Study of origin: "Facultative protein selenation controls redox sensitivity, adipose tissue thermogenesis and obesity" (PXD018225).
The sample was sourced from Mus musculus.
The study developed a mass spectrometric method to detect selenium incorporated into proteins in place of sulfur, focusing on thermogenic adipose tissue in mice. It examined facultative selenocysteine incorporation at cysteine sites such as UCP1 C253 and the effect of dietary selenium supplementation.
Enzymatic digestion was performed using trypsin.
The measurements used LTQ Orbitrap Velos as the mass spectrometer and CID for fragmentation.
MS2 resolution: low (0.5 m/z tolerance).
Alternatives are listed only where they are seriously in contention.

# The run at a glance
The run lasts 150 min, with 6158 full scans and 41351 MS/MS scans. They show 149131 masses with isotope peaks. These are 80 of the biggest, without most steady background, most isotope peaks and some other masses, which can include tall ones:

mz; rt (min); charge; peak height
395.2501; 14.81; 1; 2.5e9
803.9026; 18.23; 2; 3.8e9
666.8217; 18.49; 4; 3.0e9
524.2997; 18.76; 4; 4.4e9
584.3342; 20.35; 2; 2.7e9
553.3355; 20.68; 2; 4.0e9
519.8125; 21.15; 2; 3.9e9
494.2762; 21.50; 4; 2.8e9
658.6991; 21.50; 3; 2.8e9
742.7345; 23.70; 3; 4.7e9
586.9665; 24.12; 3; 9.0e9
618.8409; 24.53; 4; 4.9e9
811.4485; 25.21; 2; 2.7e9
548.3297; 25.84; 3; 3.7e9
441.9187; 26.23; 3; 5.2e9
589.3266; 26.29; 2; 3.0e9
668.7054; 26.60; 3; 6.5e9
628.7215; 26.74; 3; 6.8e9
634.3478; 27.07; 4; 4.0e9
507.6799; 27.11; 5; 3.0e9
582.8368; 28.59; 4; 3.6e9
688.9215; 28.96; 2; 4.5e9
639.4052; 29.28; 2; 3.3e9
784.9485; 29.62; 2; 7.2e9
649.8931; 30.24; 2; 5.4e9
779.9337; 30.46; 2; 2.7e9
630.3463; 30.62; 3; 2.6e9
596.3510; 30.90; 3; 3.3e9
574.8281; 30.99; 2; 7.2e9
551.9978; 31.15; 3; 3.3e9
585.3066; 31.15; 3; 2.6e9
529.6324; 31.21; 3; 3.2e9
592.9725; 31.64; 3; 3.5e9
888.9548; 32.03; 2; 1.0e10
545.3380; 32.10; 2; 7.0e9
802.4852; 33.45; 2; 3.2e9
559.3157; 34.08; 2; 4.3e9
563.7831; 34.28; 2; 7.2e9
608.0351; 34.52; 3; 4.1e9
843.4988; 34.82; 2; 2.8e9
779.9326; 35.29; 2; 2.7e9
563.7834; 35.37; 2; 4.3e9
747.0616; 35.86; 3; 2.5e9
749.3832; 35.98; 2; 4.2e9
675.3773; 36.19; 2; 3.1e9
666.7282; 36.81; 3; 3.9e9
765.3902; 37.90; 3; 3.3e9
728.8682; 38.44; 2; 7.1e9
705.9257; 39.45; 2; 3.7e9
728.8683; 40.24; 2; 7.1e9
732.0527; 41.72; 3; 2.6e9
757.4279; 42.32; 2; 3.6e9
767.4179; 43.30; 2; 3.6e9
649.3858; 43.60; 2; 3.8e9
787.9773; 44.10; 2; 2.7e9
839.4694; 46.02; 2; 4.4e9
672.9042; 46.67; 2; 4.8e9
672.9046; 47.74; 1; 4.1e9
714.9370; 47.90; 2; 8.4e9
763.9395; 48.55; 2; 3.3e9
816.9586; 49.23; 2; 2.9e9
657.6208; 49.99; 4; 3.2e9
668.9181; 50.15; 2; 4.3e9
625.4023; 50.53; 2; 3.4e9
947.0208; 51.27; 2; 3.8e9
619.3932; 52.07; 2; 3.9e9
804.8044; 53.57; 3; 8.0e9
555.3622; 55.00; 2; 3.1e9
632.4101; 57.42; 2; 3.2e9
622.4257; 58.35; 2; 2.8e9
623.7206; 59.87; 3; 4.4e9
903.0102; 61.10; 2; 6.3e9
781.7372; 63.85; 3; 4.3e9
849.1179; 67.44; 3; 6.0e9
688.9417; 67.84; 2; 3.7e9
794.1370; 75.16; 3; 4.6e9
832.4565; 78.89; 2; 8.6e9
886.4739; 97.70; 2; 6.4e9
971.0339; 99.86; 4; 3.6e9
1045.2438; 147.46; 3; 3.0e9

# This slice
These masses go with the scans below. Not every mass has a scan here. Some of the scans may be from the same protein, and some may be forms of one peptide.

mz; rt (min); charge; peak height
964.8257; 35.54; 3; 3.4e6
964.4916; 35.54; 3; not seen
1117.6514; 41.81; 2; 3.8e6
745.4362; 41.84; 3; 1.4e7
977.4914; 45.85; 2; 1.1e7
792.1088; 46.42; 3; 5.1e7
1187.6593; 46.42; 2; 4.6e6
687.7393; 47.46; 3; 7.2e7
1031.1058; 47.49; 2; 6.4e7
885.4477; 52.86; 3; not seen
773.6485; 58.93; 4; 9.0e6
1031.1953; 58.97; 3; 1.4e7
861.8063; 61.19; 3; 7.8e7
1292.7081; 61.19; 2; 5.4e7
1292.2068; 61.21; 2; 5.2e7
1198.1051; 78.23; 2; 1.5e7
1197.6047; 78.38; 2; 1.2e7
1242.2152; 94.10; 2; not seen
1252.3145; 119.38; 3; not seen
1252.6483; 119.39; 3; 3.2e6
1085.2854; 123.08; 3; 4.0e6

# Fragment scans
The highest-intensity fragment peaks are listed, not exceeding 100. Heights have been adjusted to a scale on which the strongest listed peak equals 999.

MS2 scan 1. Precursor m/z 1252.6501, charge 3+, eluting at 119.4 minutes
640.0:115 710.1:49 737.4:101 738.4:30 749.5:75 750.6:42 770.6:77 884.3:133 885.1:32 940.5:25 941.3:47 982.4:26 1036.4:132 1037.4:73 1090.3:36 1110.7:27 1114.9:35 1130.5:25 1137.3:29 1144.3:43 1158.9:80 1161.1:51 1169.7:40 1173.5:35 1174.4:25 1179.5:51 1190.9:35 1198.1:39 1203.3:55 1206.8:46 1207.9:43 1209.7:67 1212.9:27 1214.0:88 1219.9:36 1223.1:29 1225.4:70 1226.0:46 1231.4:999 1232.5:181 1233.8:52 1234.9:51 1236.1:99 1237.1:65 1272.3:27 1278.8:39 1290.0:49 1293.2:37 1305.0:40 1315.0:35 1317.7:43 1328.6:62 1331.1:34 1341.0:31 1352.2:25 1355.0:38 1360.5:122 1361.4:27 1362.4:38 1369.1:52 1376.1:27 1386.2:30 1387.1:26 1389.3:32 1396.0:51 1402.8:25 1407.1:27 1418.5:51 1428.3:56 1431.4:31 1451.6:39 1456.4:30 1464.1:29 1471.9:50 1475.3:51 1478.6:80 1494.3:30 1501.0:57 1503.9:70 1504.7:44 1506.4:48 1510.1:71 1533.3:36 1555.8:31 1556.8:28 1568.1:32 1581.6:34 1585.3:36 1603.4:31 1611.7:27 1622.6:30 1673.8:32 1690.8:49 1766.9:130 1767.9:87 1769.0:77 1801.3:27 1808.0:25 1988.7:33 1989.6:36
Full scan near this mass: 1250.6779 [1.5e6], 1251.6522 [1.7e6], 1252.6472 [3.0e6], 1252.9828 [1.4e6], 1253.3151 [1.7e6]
Best match: [TMT6plex]-YQTDC[Nethylmaleimide]APNNGYFM[Oxidation]IPLYDK[TMT6plex]GDFILK[TMT6plex] via the M+1 peak
Certainty: more likely than not
Could also be: [TMT6plex]-YQTDC[Nethylmaleimide]APNN[Deamidated]GYFM[Oxidation]IPLYDK[TMT6plex]GDFILK[TMT6plex] [less likely]
Either deamidation, or the instrument picked a heavier isotope.
Source protein: BOS complex subunit NOMO1 (Nomo1, Q6GQT9)
Annotated peaks for the first candidate: y7 2+ 640.0, b4 737.4, b4 isotope 738.4, y4 749.5, y4 isotope 750.6, y11 2+ 884.3, y12 2+ 940.5, b6 1036.4, b6 isotope 1037.4, y7 1278.8, y19 2+ 1360.5, b11 1581.6, y11 1766.9, y11 isotope 1767.9

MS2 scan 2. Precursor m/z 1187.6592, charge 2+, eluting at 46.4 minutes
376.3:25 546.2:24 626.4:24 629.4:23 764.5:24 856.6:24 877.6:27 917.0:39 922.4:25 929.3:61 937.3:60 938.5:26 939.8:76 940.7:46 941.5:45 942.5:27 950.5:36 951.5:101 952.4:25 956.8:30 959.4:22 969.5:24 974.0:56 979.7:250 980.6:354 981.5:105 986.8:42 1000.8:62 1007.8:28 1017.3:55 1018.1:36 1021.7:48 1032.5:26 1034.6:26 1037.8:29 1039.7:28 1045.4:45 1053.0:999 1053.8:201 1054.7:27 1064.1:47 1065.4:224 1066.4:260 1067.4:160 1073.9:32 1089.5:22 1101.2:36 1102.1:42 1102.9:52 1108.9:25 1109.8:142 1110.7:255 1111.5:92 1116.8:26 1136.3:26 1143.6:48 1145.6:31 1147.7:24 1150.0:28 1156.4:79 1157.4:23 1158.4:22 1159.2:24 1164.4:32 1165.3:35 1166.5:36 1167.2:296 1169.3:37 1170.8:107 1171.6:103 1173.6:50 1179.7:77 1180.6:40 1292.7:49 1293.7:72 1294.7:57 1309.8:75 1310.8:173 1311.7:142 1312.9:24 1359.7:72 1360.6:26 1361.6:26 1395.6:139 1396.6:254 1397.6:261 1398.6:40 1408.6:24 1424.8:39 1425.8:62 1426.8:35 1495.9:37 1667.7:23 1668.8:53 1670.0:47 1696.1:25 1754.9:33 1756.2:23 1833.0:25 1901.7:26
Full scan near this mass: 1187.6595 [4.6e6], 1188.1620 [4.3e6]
Best match: [TMT6plex]-ISNYGWDQSDK[TMT6plex]FVK[TMT6plex]
Certainty: highly likely
Could also be: none in contention
Source protein: Calcyclin-binding protein (Cacybp, Q9CXW3)
Annotated peaks: y1 376.3, b5 764.5, b6 950.5, y4 979.7, b7 1065.4, y7-NH3 1292.7, y7 1309.8, b10 1395.6, y8 1424.8

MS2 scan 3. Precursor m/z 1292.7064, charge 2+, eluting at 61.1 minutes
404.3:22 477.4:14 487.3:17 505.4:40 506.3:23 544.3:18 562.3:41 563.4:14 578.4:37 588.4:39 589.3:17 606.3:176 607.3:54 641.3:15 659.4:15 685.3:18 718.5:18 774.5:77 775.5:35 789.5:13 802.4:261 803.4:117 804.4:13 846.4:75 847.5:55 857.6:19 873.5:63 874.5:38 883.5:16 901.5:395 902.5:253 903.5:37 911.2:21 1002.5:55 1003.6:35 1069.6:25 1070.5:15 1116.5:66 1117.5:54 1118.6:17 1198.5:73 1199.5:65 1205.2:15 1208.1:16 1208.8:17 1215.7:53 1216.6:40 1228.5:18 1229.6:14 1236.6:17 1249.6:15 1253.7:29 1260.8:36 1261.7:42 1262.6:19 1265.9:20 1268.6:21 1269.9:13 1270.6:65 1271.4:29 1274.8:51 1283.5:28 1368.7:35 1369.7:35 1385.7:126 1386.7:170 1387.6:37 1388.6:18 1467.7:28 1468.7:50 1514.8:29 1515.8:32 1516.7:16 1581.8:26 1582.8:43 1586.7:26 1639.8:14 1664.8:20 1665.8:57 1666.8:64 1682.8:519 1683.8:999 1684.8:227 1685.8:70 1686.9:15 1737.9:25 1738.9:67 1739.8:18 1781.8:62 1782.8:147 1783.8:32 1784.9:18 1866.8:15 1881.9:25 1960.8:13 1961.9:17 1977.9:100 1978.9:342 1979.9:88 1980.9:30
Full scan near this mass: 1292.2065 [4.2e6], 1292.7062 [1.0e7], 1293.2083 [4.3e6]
Best match: [TMT6plex]-SSTTPVVPAEGLVN[Deamidated]GVGASGGVSGVR
Certainty: highly likely
Could also be: none in contention
Source protein: EH domain binding protein 1-like 1 (Ehbp1l1, E9QP49)
Annotated peaks: b2 404.3, b3 505.4, a4 578.4, b4-H2O 588.4, b4-H2O isotope 589.3, b4 606.3, b4 isotope 607.3, a6 774.5, b6 802.4, b6 isotope 803.4, y10 846.4, a7 873.5, b7 901.5, b7 isotope 902.5, y12 1002.5, y12 isotope 1003.6, b9 1069.6, b9 isotope 1070.5, y16-NH3 1369.7, y16 1386.7, y16 isotope 1387.6, b13 1467.7, y17 1515.8, y17 isotope 1516.7, b14 1582.8, y18 1586.7, b15 1639.8, y19-H2O 1665.8, y19-NH3 1666.8, y19 1683.8, y19 isotope 1684.8, b16 1738.9, b16 isotope 1739.8, y20 1782.8, y20 isotope 1783.8, y21 1881.9, y22 1978.9, y22 isotope 1979.9

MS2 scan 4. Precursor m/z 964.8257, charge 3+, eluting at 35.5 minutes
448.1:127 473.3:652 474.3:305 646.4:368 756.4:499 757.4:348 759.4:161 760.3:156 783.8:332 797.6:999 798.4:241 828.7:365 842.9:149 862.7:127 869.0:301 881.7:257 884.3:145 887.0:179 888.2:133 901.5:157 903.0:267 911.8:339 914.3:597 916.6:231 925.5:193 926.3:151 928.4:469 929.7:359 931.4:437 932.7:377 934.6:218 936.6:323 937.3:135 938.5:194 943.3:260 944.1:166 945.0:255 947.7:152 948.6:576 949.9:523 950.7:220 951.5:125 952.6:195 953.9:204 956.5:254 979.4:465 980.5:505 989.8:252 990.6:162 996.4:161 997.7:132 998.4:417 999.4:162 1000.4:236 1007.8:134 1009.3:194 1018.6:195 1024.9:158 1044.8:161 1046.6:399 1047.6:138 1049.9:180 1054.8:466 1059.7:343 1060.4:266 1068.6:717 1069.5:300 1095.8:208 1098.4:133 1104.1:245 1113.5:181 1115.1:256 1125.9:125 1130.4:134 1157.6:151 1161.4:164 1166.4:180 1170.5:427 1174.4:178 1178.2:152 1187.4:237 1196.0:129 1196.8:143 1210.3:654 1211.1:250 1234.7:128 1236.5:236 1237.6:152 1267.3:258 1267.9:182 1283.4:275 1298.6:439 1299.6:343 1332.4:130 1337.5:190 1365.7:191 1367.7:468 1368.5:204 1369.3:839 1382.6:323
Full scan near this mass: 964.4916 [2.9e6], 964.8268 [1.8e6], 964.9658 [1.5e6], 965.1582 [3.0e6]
Best match: [TMT6plex]-EGGYC[Nethylmaleimide]DQEK[TMT6plex]PASEGTPWPK[TMT6plex] via the M+1 peak
Certainty: almost certain
Could also be: none in contention
Source protein: Protein HEXIM2 (Hexim2, Q3TVI4)
Annotated peaks: y2 or b3 473.3, y4 756.4, b9 2+ 797.6, y11 2+ 828.7, b11 2+ 881.7, b6 979.4, b15 2+ 1068.6, y8-NH3 1113.5, y8 1130.4, y16 2+ or b17 2+ 1210.3, b8 1236.5, b8 isotope 1237.6, y18 2+ 1267.3, y10 1298.6, y10 isotope 1299.6

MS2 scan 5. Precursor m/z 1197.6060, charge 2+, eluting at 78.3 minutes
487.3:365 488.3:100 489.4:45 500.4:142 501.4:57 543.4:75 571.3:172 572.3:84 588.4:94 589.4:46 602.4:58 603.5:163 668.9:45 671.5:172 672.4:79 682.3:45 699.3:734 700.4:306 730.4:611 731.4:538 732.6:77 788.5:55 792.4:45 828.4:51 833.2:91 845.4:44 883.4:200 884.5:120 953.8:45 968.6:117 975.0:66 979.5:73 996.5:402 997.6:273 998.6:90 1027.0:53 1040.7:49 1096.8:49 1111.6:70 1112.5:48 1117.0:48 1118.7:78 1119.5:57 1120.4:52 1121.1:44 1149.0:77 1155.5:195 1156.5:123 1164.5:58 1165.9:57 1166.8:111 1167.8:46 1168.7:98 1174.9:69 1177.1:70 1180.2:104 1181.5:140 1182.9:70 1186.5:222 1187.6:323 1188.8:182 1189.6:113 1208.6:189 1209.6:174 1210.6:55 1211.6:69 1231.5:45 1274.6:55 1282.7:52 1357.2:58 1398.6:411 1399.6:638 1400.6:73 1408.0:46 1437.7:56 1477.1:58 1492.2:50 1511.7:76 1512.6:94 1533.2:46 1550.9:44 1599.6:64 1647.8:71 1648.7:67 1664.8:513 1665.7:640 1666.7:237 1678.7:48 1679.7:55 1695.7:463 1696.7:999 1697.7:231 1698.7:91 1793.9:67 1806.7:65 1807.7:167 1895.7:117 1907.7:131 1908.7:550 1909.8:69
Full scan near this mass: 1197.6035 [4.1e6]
Best match: [TMT6plex]-VGNAQPSLPDC[Nethylmaleimide]LDAGDLAQR
Certainty: almost certain
Could also be: none in contention
Source protein: EH domain binding protein 1-like 1 (Ehbp1l1, E9QP49)
Annotated peaks: y4 487.3, y4 isotope 488.3, b3 500.4, b3 isotope 501.4, a4 543.4, b4 571.3, b4 isotope 572.3, y5 602.4, a5 671.5, b5-NH3 682.3, b5 699.3, b5 isotope 700.4, y7 730.4, y8-NH3 828.4, y8 845.4, b7 883.4, b7 isotope 884.5, a8 968.6, b8-NH3 979.5, b8 996.5, b8 isotope 997.6, y10 1186.5, b10 1208.6, b10 isotope 1209.6, y12 1398.6, y13 1511.7, b13-NH3 1647.8, b13-NH3 isotope 1648.7, b13 1664.8, b13 isotope 1665.7, y15-NH3 1678.7, y15-NH3 isotope 1679.7, y15 1695.7, b16 1907.7

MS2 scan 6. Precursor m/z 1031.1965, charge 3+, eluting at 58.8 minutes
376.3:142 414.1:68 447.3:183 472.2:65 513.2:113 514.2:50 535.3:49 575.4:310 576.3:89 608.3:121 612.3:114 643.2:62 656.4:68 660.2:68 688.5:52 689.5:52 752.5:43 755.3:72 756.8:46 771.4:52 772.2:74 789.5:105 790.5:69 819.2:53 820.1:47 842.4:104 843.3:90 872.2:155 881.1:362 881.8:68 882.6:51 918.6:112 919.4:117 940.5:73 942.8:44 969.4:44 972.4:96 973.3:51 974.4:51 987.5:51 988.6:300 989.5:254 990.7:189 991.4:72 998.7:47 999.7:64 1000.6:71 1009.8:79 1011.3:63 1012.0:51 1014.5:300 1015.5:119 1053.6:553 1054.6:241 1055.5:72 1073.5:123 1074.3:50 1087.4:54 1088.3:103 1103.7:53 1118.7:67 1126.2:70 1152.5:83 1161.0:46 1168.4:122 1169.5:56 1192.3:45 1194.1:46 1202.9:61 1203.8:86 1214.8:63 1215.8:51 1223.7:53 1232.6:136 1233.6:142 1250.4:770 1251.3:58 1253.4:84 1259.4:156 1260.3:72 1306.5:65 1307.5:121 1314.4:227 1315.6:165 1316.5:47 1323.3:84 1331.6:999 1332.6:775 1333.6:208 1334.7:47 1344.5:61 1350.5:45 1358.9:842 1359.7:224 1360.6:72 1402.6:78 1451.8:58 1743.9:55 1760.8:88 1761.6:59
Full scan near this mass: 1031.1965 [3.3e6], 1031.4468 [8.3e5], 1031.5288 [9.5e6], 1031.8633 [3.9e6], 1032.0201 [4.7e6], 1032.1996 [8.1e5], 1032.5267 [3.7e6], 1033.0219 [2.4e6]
Best match: [TMT6plex]-VLEAEASSSEVPETDAEEAETLQAK[TMT6plex]
Certainty: almost certain
Could also be: none in contention
Source protein: EH domain binding protein 1-like 1 (Ehbp1l1, E9QP49)
Annotated peaks: y1 376.3, y2 447.3, y3 575.4, y3 isotope 576.3, y4 688.5, b5 771.4, y5 789.5, y5 isotope 790.5, b6 842.4, y14 2+ 881.1, y6 918.6, b17 2+ 987.5, y7 989.5, y7 isotope 990.7, b9 1103.7, y8 1118.7, b10 1232.6, b22-H2O 2+ 1250.4, b22 2+ 1259.4, b23 2+ 1323.3, b11 1331.6, b11 isotope 1332.6, b24 2+ 1358.9, y14-NH3 1743.9, y14 1760.8, y14 isotope 1761.6

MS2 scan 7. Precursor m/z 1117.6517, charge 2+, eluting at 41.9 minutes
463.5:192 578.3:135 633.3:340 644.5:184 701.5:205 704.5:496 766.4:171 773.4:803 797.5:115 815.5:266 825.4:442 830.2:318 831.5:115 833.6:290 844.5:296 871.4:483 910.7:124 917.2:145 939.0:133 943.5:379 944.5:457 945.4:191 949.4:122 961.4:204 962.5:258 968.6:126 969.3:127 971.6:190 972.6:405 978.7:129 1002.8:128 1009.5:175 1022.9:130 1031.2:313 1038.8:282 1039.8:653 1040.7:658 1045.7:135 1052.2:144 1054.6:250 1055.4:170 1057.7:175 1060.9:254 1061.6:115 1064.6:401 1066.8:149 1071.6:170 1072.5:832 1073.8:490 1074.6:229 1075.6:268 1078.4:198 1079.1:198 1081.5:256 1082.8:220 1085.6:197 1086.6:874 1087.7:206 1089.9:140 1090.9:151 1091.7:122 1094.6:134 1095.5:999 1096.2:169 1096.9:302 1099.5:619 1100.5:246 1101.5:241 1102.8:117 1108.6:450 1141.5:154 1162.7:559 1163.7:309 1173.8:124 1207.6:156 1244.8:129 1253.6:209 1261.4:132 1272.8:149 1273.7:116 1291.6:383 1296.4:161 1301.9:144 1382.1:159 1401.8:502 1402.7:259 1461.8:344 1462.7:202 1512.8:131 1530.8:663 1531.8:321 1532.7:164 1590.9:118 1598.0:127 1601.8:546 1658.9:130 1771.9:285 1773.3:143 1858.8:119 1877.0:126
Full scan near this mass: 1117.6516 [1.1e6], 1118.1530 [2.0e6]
Best match: [TMT6plex]-GK[TMT6plex]EAVESLEEAGLSK[TMT6plex]
Certainty: almost certain
Could also be: none in contention
Source protein: EH domain binding protein 1-like 1 (Ehbp1l1, E9QP49)
Annotated peaks: y2 463.5, y4 633.3, b2 644.5, y5 704.5, b3 773.4, y6-H2O 815.5, y6 833.6, b4 844.5, b5 943.5, y7 962.5, b6-H2O 1054.6, b6 1072.5, y8 1075.6, prec-H2O 2+ 1108.6, b7-H2O 1141.5, y9 1162.7, y9 isotope 1163.7, b8 1272.8, b8 isotope 1273.7, y10 1291.6, b9 1401.8, b9 isotope 1402.7, y12 1461.8, y12 isotope 1462.7, b10-H2O 1512.8, b10 1530.8, b10 isotope 1531.8, y13 1590.9, b11 1601.8, b12 1658.9, b13 1771.9, b14 1858.8

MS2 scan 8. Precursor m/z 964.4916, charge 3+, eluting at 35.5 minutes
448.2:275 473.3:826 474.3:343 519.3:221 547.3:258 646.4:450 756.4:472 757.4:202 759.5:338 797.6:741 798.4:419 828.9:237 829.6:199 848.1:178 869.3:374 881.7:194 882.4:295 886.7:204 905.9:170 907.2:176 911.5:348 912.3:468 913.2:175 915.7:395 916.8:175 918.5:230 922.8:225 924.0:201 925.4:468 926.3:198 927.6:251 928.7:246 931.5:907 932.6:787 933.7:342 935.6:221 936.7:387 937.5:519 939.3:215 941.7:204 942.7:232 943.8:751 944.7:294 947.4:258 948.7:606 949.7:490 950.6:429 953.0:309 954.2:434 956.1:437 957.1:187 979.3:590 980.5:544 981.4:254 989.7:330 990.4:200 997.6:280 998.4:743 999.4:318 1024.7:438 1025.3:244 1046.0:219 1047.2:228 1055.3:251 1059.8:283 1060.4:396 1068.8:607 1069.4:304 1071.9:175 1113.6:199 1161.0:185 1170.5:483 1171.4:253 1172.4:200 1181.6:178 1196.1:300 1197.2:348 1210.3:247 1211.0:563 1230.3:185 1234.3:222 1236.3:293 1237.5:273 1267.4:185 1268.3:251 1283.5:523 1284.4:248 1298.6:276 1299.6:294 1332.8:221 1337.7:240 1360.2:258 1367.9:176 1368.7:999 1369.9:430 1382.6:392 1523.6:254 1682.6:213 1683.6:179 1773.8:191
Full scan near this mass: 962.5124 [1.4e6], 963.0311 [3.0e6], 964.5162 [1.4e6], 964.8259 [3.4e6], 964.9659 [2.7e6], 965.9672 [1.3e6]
Best match: [TMT6plex]-EGGYC[Nethylmaleimide]DQEK[TMT6plex]PASEGTPWPK[TMT6plex]
Certainty: almost certain
Could also be: none in contention
Source protein: Protein HEXIM2 (Hexim2, Q3TVI4)
Annotated peaks: y2 473.3, y2 isotope 474.3, y4 756.4, y4 isotope 757.4, b9 2+ 797.6, y11 2+ 828.9, b11 2+ 881.7, b12 2+ 925.4, b6 979.3, b13 2+ 989.7, b15 2+ 1068.8, y8-NH3 1113.6, y16 2+ or b17 2+ 1210.3, b8 1236.3, b8 isotope 1237.5, y18 2+ 1267.4, y10 1298.6

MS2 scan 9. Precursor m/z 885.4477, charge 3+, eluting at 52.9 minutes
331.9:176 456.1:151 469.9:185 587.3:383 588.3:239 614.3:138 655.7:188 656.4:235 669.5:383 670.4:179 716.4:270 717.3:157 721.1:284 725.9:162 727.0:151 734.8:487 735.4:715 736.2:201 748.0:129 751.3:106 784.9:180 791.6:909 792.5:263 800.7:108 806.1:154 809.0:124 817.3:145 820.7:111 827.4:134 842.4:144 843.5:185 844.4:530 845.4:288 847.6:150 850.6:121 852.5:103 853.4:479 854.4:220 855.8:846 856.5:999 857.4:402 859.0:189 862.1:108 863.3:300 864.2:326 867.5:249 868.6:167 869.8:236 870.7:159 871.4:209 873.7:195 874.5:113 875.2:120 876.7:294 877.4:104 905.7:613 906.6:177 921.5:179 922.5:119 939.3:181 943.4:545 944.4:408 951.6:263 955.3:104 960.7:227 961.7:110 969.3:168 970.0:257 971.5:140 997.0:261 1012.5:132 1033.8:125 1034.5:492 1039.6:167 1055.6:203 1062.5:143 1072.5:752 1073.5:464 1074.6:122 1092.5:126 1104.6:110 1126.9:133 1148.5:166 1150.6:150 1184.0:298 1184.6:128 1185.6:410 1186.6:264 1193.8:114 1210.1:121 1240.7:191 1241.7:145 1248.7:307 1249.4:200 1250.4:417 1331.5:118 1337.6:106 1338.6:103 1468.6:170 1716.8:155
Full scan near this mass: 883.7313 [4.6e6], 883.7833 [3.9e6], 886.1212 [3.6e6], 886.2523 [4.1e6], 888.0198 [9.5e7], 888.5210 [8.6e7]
Best match: [TMT6plex]-EFRFEPSSQ[Deamidated]MIEVQEGQNLR
Certainty: more likely than not
Could also be: [TMT6plex]-EFRFEPSSQMIEVQ[Deamidated]EGQNLR [less likely]
Localization is not certain.
Source protein: BOS complex subunit NOMO1 (Nomo1, Q6GQT9)
Annotated peaks for the first candidate: b3 2+ 331.9, b5 2+ 469.9, y5 587.3, y6 716.4, y6 isotope 717.3, b10 2+ 735.4, b11 2+ 791.6, y7 844.4, y7 isotope 845.4, b12 2+ 856.5, y15 2+ 859.0, b13 2+ 905.7, y8 943.4, y8 isotope 944.4, b14 2+ 970.0, y17 2+ 997.0, b15 2+ 1034.5, y9 1072.5, y9 isotope 1073.5, b17 2+ 1126.9, y19 2+ 1148.5, b18 2+ 1184.0, y10 1185.6, y10 isotope 1186.6, b19 2+ 1240.7, y15 1716.8

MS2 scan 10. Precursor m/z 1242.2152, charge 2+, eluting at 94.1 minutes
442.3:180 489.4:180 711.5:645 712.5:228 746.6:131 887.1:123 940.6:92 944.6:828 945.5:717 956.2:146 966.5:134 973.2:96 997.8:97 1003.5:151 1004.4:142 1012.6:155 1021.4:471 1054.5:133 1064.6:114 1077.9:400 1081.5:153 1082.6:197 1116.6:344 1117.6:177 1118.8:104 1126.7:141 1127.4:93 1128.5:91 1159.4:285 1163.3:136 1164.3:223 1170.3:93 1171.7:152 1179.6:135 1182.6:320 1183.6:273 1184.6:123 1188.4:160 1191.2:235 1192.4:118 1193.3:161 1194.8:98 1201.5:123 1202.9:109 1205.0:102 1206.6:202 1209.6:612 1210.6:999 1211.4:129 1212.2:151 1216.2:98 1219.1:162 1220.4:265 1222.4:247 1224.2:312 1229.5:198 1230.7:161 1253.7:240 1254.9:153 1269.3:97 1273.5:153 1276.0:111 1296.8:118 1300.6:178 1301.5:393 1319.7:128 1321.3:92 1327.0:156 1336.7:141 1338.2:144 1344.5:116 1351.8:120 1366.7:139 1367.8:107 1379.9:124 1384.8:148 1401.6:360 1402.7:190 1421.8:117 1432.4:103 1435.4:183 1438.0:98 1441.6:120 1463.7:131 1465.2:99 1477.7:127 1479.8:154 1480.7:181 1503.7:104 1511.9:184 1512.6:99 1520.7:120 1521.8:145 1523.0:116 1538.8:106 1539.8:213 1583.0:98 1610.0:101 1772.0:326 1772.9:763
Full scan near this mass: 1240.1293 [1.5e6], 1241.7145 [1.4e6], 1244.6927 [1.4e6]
Best match: [TMT6plex]-VLPGDYEILATHPTWALK[TMT6plex] via the M+1 peak
Certainty: almost certain
Could also be: none in contention
Source protein: BOS complex subunit NOMO1 (Nomo1, Q6GQT9)
Annotated peaks: b2 442.3, y2 489.4, b5 711.5, b5 isotope 712.5, y4 746.6, y6 944.6, b7 1003.5, y16 2+ 1021.4, y17 2+ 1077.9, y7 1081.5, b8 1116.6, b8 isotope 1117.6, y8 1182.6, y8 isotope 1183.6, y9 1253.7, b10 1300.6, y10 1366.7, y10 isotope 1367.8, y11 1479.8, b12 1538.8, y13 1772.0

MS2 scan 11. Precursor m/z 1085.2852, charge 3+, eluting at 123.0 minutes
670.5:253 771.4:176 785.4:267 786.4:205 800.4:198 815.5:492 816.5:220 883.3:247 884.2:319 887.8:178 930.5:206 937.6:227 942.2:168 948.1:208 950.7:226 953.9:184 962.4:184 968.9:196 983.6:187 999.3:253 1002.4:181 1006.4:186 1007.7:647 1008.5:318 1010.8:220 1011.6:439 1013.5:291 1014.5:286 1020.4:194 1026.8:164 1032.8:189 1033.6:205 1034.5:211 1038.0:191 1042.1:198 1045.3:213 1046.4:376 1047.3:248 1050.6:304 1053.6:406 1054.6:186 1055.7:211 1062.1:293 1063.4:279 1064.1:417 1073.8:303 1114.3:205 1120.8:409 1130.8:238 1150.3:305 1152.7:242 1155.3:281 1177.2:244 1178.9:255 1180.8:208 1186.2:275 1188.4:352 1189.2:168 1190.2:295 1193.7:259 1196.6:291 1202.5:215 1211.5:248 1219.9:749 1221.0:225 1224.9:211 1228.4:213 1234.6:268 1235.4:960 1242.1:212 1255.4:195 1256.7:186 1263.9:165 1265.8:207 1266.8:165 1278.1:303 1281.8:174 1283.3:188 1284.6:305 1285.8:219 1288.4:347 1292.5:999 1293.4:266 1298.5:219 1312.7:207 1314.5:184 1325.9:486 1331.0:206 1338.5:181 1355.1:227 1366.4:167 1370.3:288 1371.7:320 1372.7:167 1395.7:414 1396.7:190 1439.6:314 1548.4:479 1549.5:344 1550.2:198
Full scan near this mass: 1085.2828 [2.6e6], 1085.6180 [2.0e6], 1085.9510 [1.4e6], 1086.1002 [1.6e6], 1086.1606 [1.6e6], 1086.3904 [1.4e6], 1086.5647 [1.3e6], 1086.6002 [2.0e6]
Best match: [TMT6plex]-IK[TMT6plex]DAFERNPELQNLLLDDFFK[TMT6plex] via the M+1 peak
Certainty: almost certain
Could also be: none in contention
Source protein: 6-phosphogluconate dehydrogenase, decarboxylating (Pgd, Q9DCD0)
Annotated peaks: y3 670.5, y4 785.4, b3 815.5, b3 isotope 816.5, b12 2+ 950.7, b13 2+ 1007.7, y6 1013.5, b5 1033.6, y15 2+ 1046.4, b14 2+ 1064.1, b15 2+ 1120.8, b16 2+ 1177.2, y18 2+ 1219.9, b17 2+ 1234.6, b18 2+ 1292.5, b20 2+ 1439.6

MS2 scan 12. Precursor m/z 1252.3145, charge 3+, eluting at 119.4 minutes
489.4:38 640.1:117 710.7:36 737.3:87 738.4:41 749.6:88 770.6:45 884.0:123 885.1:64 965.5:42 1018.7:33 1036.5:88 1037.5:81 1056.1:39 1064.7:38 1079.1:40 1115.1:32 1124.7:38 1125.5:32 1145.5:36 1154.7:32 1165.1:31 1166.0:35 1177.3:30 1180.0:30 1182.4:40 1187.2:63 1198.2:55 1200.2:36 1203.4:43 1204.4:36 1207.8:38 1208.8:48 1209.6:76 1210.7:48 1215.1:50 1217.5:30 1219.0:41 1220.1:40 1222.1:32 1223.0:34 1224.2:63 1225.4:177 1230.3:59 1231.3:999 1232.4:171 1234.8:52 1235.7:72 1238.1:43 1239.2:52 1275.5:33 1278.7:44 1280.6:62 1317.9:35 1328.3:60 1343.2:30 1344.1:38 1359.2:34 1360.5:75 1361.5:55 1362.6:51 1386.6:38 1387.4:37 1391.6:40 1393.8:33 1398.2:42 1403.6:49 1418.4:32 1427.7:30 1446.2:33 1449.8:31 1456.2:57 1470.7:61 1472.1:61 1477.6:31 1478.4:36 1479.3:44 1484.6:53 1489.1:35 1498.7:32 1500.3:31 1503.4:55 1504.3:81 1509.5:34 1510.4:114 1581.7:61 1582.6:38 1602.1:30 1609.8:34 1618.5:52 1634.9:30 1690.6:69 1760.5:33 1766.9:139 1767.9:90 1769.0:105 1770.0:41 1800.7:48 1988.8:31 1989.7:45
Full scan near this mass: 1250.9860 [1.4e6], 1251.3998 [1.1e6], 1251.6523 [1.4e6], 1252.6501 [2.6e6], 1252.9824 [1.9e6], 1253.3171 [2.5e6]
Best match: [TMT6plex]-YQTDC[Nethylmaleimide]APNNGYFM[Oxidation]IPLYDK[TMT6plex]GDFILK[TMT6plex]
Certainty: almost certain
Could also be: none in contention
Source protein: BOS complex subunit NOMO1 (Nomo1, Q6GQT9)
Annotated peaks: y2 489.4, y7 2+ 640.1, b4 737.3, b4 isotope 738.4, y4 749.6, y11 2+ 884.0, b5 965.5, b6 1036.5, y8 1393.8, b20 2+ 1446.2, b11 1581.7, b11 isotope 1582.6, y11 1766.9, y11 isotope 1767.9, b14 1988.8, b14 isotope 1989.7

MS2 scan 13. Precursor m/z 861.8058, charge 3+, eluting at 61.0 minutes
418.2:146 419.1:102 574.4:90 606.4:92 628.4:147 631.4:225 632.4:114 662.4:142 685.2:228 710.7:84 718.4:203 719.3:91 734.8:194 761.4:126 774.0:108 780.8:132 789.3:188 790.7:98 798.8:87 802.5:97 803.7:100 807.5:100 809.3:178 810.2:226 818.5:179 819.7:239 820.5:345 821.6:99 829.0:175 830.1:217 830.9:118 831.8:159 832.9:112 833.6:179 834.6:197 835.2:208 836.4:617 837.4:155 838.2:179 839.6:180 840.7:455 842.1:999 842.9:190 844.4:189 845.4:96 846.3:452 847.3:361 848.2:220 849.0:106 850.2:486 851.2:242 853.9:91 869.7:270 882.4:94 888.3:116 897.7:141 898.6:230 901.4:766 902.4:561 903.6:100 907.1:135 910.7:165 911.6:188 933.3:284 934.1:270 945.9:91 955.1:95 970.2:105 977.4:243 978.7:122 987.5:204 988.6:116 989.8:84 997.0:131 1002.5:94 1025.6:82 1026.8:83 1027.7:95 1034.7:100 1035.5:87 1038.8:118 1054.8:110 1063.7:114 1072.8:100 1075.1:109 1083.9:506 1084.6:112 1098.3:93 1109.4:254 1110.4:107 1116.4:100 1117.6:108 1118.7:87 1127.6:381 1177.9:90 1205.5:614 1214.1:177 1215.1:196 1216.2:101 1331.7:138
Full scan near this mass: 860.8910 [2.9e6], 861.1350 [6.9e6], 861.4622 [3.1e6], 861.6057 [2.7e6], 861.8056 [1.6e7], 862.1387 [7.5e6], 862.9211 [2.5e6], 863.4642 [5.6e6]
Relative to scan 3, the neutral mass is about 1.00 Da lighter. The peaks in common include that scan's b4, b6, b7, y10 and y12.
Best match: [TMT6plex]-SSTTPVVPAEGLVNGVGASGGVSGVR
Certainty: highly likely
Could also be: none in contention
Source protein: EH domain binding protein 1-like 1 (Ehbp1l1, E9QP49)
Annotated peaks: y4 418.2, y6 574.4, b4 606.4, y7 631.4, y7 isotope 632.4, y8 718.4, y8 isotope 719.3, y9 789.3, b6 802.5, y19 2+ 842.1, y10 846.3, b16 2+ 869.7, b7 901.4, b7 isotope 902.4, y12 1002.5, b22 2+ 1083.9, y13 1116.4, b25 2+ 1205.5

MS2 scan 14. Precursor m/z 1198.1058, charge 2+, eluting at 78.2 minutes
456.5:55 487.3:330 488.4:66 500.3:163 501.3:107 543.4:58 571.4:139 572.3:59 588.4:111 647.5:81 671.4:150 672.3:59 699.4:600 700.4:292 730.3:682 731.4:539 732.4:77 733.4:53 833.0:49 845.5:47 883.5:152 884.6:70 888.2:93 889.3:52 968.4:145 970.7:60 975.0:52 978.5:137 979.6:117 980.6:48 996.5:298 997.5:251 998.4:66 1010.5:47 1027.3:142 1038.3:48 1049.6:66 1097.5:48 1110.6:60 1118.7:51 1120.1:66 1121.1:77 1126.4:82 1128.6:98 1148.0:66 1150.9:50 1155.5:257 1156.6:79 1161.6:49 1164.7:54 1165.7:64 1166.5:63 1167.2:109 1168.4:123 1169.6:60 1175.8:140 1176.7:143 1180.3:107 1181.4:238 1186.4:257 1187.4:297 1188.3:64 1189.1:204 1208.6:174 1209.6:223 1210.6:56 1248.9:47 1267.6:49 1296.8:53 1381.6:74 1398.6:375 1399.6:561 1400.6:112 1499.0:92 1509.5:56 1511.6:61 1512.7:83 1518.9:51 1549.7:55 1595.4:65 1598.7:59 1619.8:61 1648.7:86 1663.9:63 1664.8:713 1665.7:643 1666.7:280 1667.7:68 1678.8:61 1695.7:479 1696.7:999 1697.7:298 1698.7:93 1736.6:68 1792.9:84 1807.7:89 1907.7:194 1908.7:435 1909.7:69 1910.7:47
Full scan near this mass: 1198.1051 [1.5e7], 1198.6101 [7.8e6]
Best match: [TMT6plex]-VGNAQPSLPDC[Nethylmaleimide]LDAGDLAQR via the M+1 peak
Certainty: almost certain
Could also be: none in contention
Source protein: EH domain binding protein 1-like 1 (Ehbp1l1, E9QP49)
Annotated peaks: y4 487.3, y4 isotope 488.4, b3 500.3, a4 543.4, b4 571.4, b4 isotope 572.3, a5 671.4, b5 699.4, b5 isotope 700.4, y7 730.3, y8 845.5, b7 883.5, b7 isotope 884.6, b8-H2O 978.5, b8 996.5, y10-H2O 1168.4, y10 1186.4, b10 1208.6, y12-NH3 1381.6, y12 1398.6, y13 1511.6, b12 1549.7, y14 1598.7, b13 1664.8, b13 isotope 1665.7, y15-NH3 1678.8, y15 1695.7, b15 1792.9

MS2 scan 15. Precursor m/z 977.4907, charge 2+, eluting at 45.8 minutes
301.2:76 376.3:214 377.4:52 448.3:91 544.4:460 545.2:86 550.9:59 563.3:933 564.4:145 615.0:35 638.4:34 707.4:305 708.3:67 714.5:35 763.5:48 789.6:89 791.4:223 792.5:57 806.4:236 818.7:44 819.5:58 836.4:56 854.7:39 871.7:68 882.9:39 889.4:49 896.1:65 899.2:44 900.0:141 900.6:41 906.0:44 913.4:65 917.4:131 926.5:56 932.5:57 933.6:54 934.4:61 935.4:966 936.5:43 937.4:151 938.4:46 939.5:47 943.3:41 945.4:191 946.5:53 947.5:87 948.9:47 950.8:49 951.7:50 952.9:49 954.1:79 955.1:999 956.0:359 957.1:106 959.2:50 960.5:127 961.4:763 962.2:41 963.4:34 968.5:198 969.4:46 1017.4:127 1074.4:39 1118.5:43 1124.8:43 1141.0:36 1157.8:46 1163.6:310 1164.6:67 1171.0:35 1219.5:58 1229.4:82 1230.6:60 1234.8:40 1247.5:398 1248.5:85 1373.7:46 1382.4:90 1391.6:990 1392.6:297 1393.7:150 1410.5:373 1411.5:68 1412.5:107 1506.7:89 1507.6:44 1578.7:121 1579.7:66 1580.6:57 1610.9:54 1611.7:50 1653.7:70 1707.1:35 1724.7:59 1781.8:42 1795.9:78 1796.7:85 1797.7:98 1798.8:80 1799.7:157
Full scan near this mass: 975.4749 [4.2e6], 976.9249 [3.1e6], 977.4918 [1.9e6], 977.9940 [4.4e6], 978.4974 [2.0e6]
Best match: [TMT6plex]-AFDC[Nethylmaleimide]PETEYPAK[TMT6plex]
Certainty: almost certain
Could also be: none in contention
Source protein: Nardilysin (Nrdc, Q8BHG1)
Annotated peaks: b1 301.2, y1 376.3, y1 isotope 377.4, b2 448.3, y3 544.4, b3 563.3, b3 isotope 564.4, y4 707.4, y4 isotope 708.3, a4 763.5, b4 791.4, b4 isotope 792.5, y5-NH3 819.5, y5 836.4, y6 937.4, y6 isotope 938.4, prec-H2O 2+ 968.5, b6 1017.4, b7 1118.5, y8 1163.6, y8 isotope 1164.6, a8 1219.5, b8-H2O 1229.4, b8 1247.5, b8 isotope 1248.5, y9-H2O 1373.7, y9 1391.6, b9 1410.5, b9 isotope 1411.5, y10 1506.7, b10 1507.6, b11 1578.7, b11 isotope 1579.7, y11 1653.7

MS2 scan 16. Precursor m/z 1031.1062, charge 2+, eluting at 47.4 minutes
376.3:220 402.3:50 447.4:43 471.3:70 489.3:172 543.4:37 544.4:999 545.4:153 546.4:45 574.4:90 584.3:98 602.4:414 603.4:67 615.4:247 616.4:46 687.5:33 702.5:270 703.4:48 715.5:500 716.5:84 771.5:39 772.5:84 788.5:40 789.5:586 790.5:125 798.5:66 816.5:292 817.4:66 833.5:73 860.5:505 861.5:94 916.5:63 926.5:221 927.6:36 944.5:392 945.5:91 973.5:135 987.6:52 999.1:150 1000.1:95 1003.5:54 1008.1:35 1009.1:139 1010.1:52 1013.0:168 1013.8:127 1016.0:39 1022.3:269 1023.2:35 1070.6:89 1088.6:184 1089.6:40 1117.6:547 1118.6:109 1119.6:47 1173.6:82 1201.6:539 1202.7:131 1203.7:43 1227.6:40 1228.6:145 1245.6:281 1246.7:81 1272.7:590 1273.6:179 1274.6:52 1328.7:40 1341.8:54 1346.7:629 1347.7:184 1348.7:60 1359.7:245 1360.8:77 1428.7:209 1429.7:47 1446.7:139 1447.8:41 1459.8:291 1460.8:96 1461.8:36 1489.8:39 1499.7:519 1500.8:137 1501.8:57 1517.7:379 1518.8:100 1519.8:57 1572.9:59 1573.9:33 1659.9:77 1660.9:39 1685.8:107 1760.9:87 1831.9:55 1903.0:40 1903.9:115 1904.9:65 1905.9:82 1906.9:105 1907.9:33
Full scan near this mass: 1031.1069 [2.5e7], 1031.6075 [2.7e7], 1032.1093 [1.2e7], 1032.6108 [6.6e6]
Best match: [TMT6plex]-ATSLLTQSGLASSAPAK[TMT6plex]
Certainty: almost certain
Could also be: none in contention
Source protein: Ribosomal L1 domain-containing protein 1 (Rsl1d1, Q8BVY0)
Annotated peaks: y1 376.3, b2 402.3, y2 447.4, b3-H2O 471.3, b3 489.3, y3 544.4, y3 isotope 545.4, a4 574.4, b4-H2O 584.3, b4 602.4, b4 isotope 603.4, y4 615.4, y4 isotope 616.4, a5 687.5, y5 702.5, y5 isotope 703.4, b5 715.5, b5 isotope 716.5, y6-H2O 771.5, y6-NH3 772.5, a6 788.5, y6 789.5, y6 isotope 790.5, b6-H2O 798.5, b6 816.5, b6 isotope 817.4, y7 860.5, y7 isotope 861.5, a7 916.5, b7-H2O 926.5, b7 944.5, b7 isotope 945.5, y8 973.5, a8 1003.5, prec-H2O 2+ 1022.3, b9-H2O 1070.6, b9 1088.6, b9 isotope 1089.6, y10 1117.6, y10 isotope 1118.6, b10 1201.6, b10 isotope 1202.7, y11-H2O 1227.6, y11-NH3 1228.6, y11 1245.6, y11 isotope 1246.7, b11 1272.7, b11 isotope 1273.6, y12-H2O 1328.7, b12-H2O 1341.8, y12 1346.7, y12 isotope 1347.7, b12 1359.7, b12 isotope 1360.8, b13-H2O 1428.7, b13 1446.7, b13 isotope 1447.8, y13 1459.8, y13 isotope 1460.8, a14 1489.8, b14-H2O 1499.7, b14 1517.7, b14 isotope 1518.8, y14 1572.9, y14 isotope 1573.9, y15 1659.9, y15 isotope 1660.9, b16 1685.8, y16 1760.9

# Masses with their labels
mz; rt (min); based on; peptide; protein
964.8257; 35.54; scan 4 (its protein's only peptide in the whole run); [TMT6plex]-EGGYC[Nethylmaleimide]DQEK[TMT6plex]PASEGTPWPK[TMT6plex] via the M+1 peak; Hexim2 (rests on one peptide)
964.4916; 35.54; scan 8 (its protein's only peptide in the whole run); [TMT6plex]-EGGYC[Nethylmaleimide]DQEK[TMT6plex]PASEGTPWPK[TMT6plex]; Hexim2 (rests on one peptide)
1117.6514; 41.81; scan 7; [TMT6plex]-GK[TMT6plex]EAVESLEEAGLSK[TMT6plex]; Ehbp1l1
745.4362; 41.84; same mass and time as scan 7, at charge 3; [TMT6plex]-GK[TMT6plex]EAVESLEEAGLSK[TMT6plex]; Ehbp1l1
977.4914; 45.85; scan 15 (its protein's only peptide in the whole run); [TMT6plex]-AFDC[Nethylmaleimide]PETEYPAK[TMT6plex]; Nrdc (rests on one peptide)
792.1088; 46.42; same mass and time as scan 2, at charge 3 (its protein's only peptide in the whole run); [TMT6plex]-ISNYGWDQSDK[TMT6plex]FVK[TMT6plex]; Cacybp (rests on one peptide)
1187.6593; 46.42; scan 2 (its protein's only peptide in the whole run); [TMT6plex]-ISNYGWDQSDK[TMT6plex]FVK[TMT6plex]; Cacybp (rests on one peptide)
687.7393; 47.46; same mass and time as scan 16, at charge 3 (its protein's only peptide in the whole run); [TMT6plex]-ATSLLTQSGLASSAPAK[TMT6plex]; Rsl1d1 (rests on one peptide)
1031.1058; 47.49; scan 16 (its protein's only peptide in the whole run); [TMT6plex]-ATSLLTQSGLASSAPAK[TMT6plex]; Rsl1d1 (rests on one peptide)
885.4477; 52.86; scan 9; [TMT6plex]-EFRFEPSSQ[Deamidated]MIEVQEGQNLR (site uncertain); Nomo1
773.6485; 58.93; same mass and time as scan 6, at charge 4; [TMT6plex]-VLEAEASSSEVPETDAEEAETLQAK[TMT6plex]; Ehbp1l1
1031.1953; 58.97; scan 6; [TMT6plex]-VLEAEASSSEVPETDAEEAETLQAK[TMT6plex]; Ehbp1l1
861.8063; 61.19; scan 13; [TMT6plex]-SSTTPVVPAEGLVNGVGASGGVSGVR; Ehbp1l1
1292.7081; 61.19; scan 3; [TMT6plex]-SSTTPVVPAEGLVN[Deamidated]GVGASGGVSGVR; Ehbp1l1
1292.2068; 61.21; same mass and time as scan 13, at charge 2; [TMT6plex]-SSTTPVVPAEGLVNGVGASGGVSGVR; Ehbp1l1
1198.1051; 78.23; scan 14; [TMT6plex]-VGNAQPSLPDC[Nethylmaleimide]LDAGDLAQR via the M+1 peak; Ehbp1l1
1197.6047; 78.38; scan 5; [TMT6plex]-VGNAQPSLPDC[Nethylmaleimide]LDAGDLAQR; Ehbp1l1
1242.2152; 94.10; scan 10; [TMT6plex]-VLPGDYEILATHPTWALK[TMT6plex] via the M+1 peak; Nomo1
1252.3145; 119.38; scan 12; [TMT6plex]-YQTDC[Nethylmaleimide]APNNGYFM[Oxidation]IPLYDK[TMT6plex]GDFILK[TMT6plex]; Nomo1
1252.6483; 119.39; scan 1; [TMT6plex]-YQTDC[Nethylmaleimide]APNNGYFM[Oxidation]IPLYDK[TMT6plex]GDFILK[TMT6plex] via the M+1 peak (uncertain); Nomo1
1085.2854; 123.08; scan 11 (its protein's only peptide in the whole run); [TMT6plex]-IK[TMT6plex]DAFERNPELQNLLLDDFFK[TMT6plex] via the M+1 peak; Pgd (rests on one peptide)

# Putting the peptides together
- Scans 1, 9, 10 and 12: 3 peptides of BOS complex subunit NOMO1 (Nomo1, Q6GQT9). These scans cover residues 59-83, 168-185 and 924-943 of its 1214 residues.
- Scans 3, 5, 6, 7, 13 and 14: 4 peptides of EH domain binding protein 1-like 1 (Ehbp1l1, E9QP49). These scans cover residues 859-883, 1157-1171, 1335-1354 and 1416-1441 of its 1718 residues.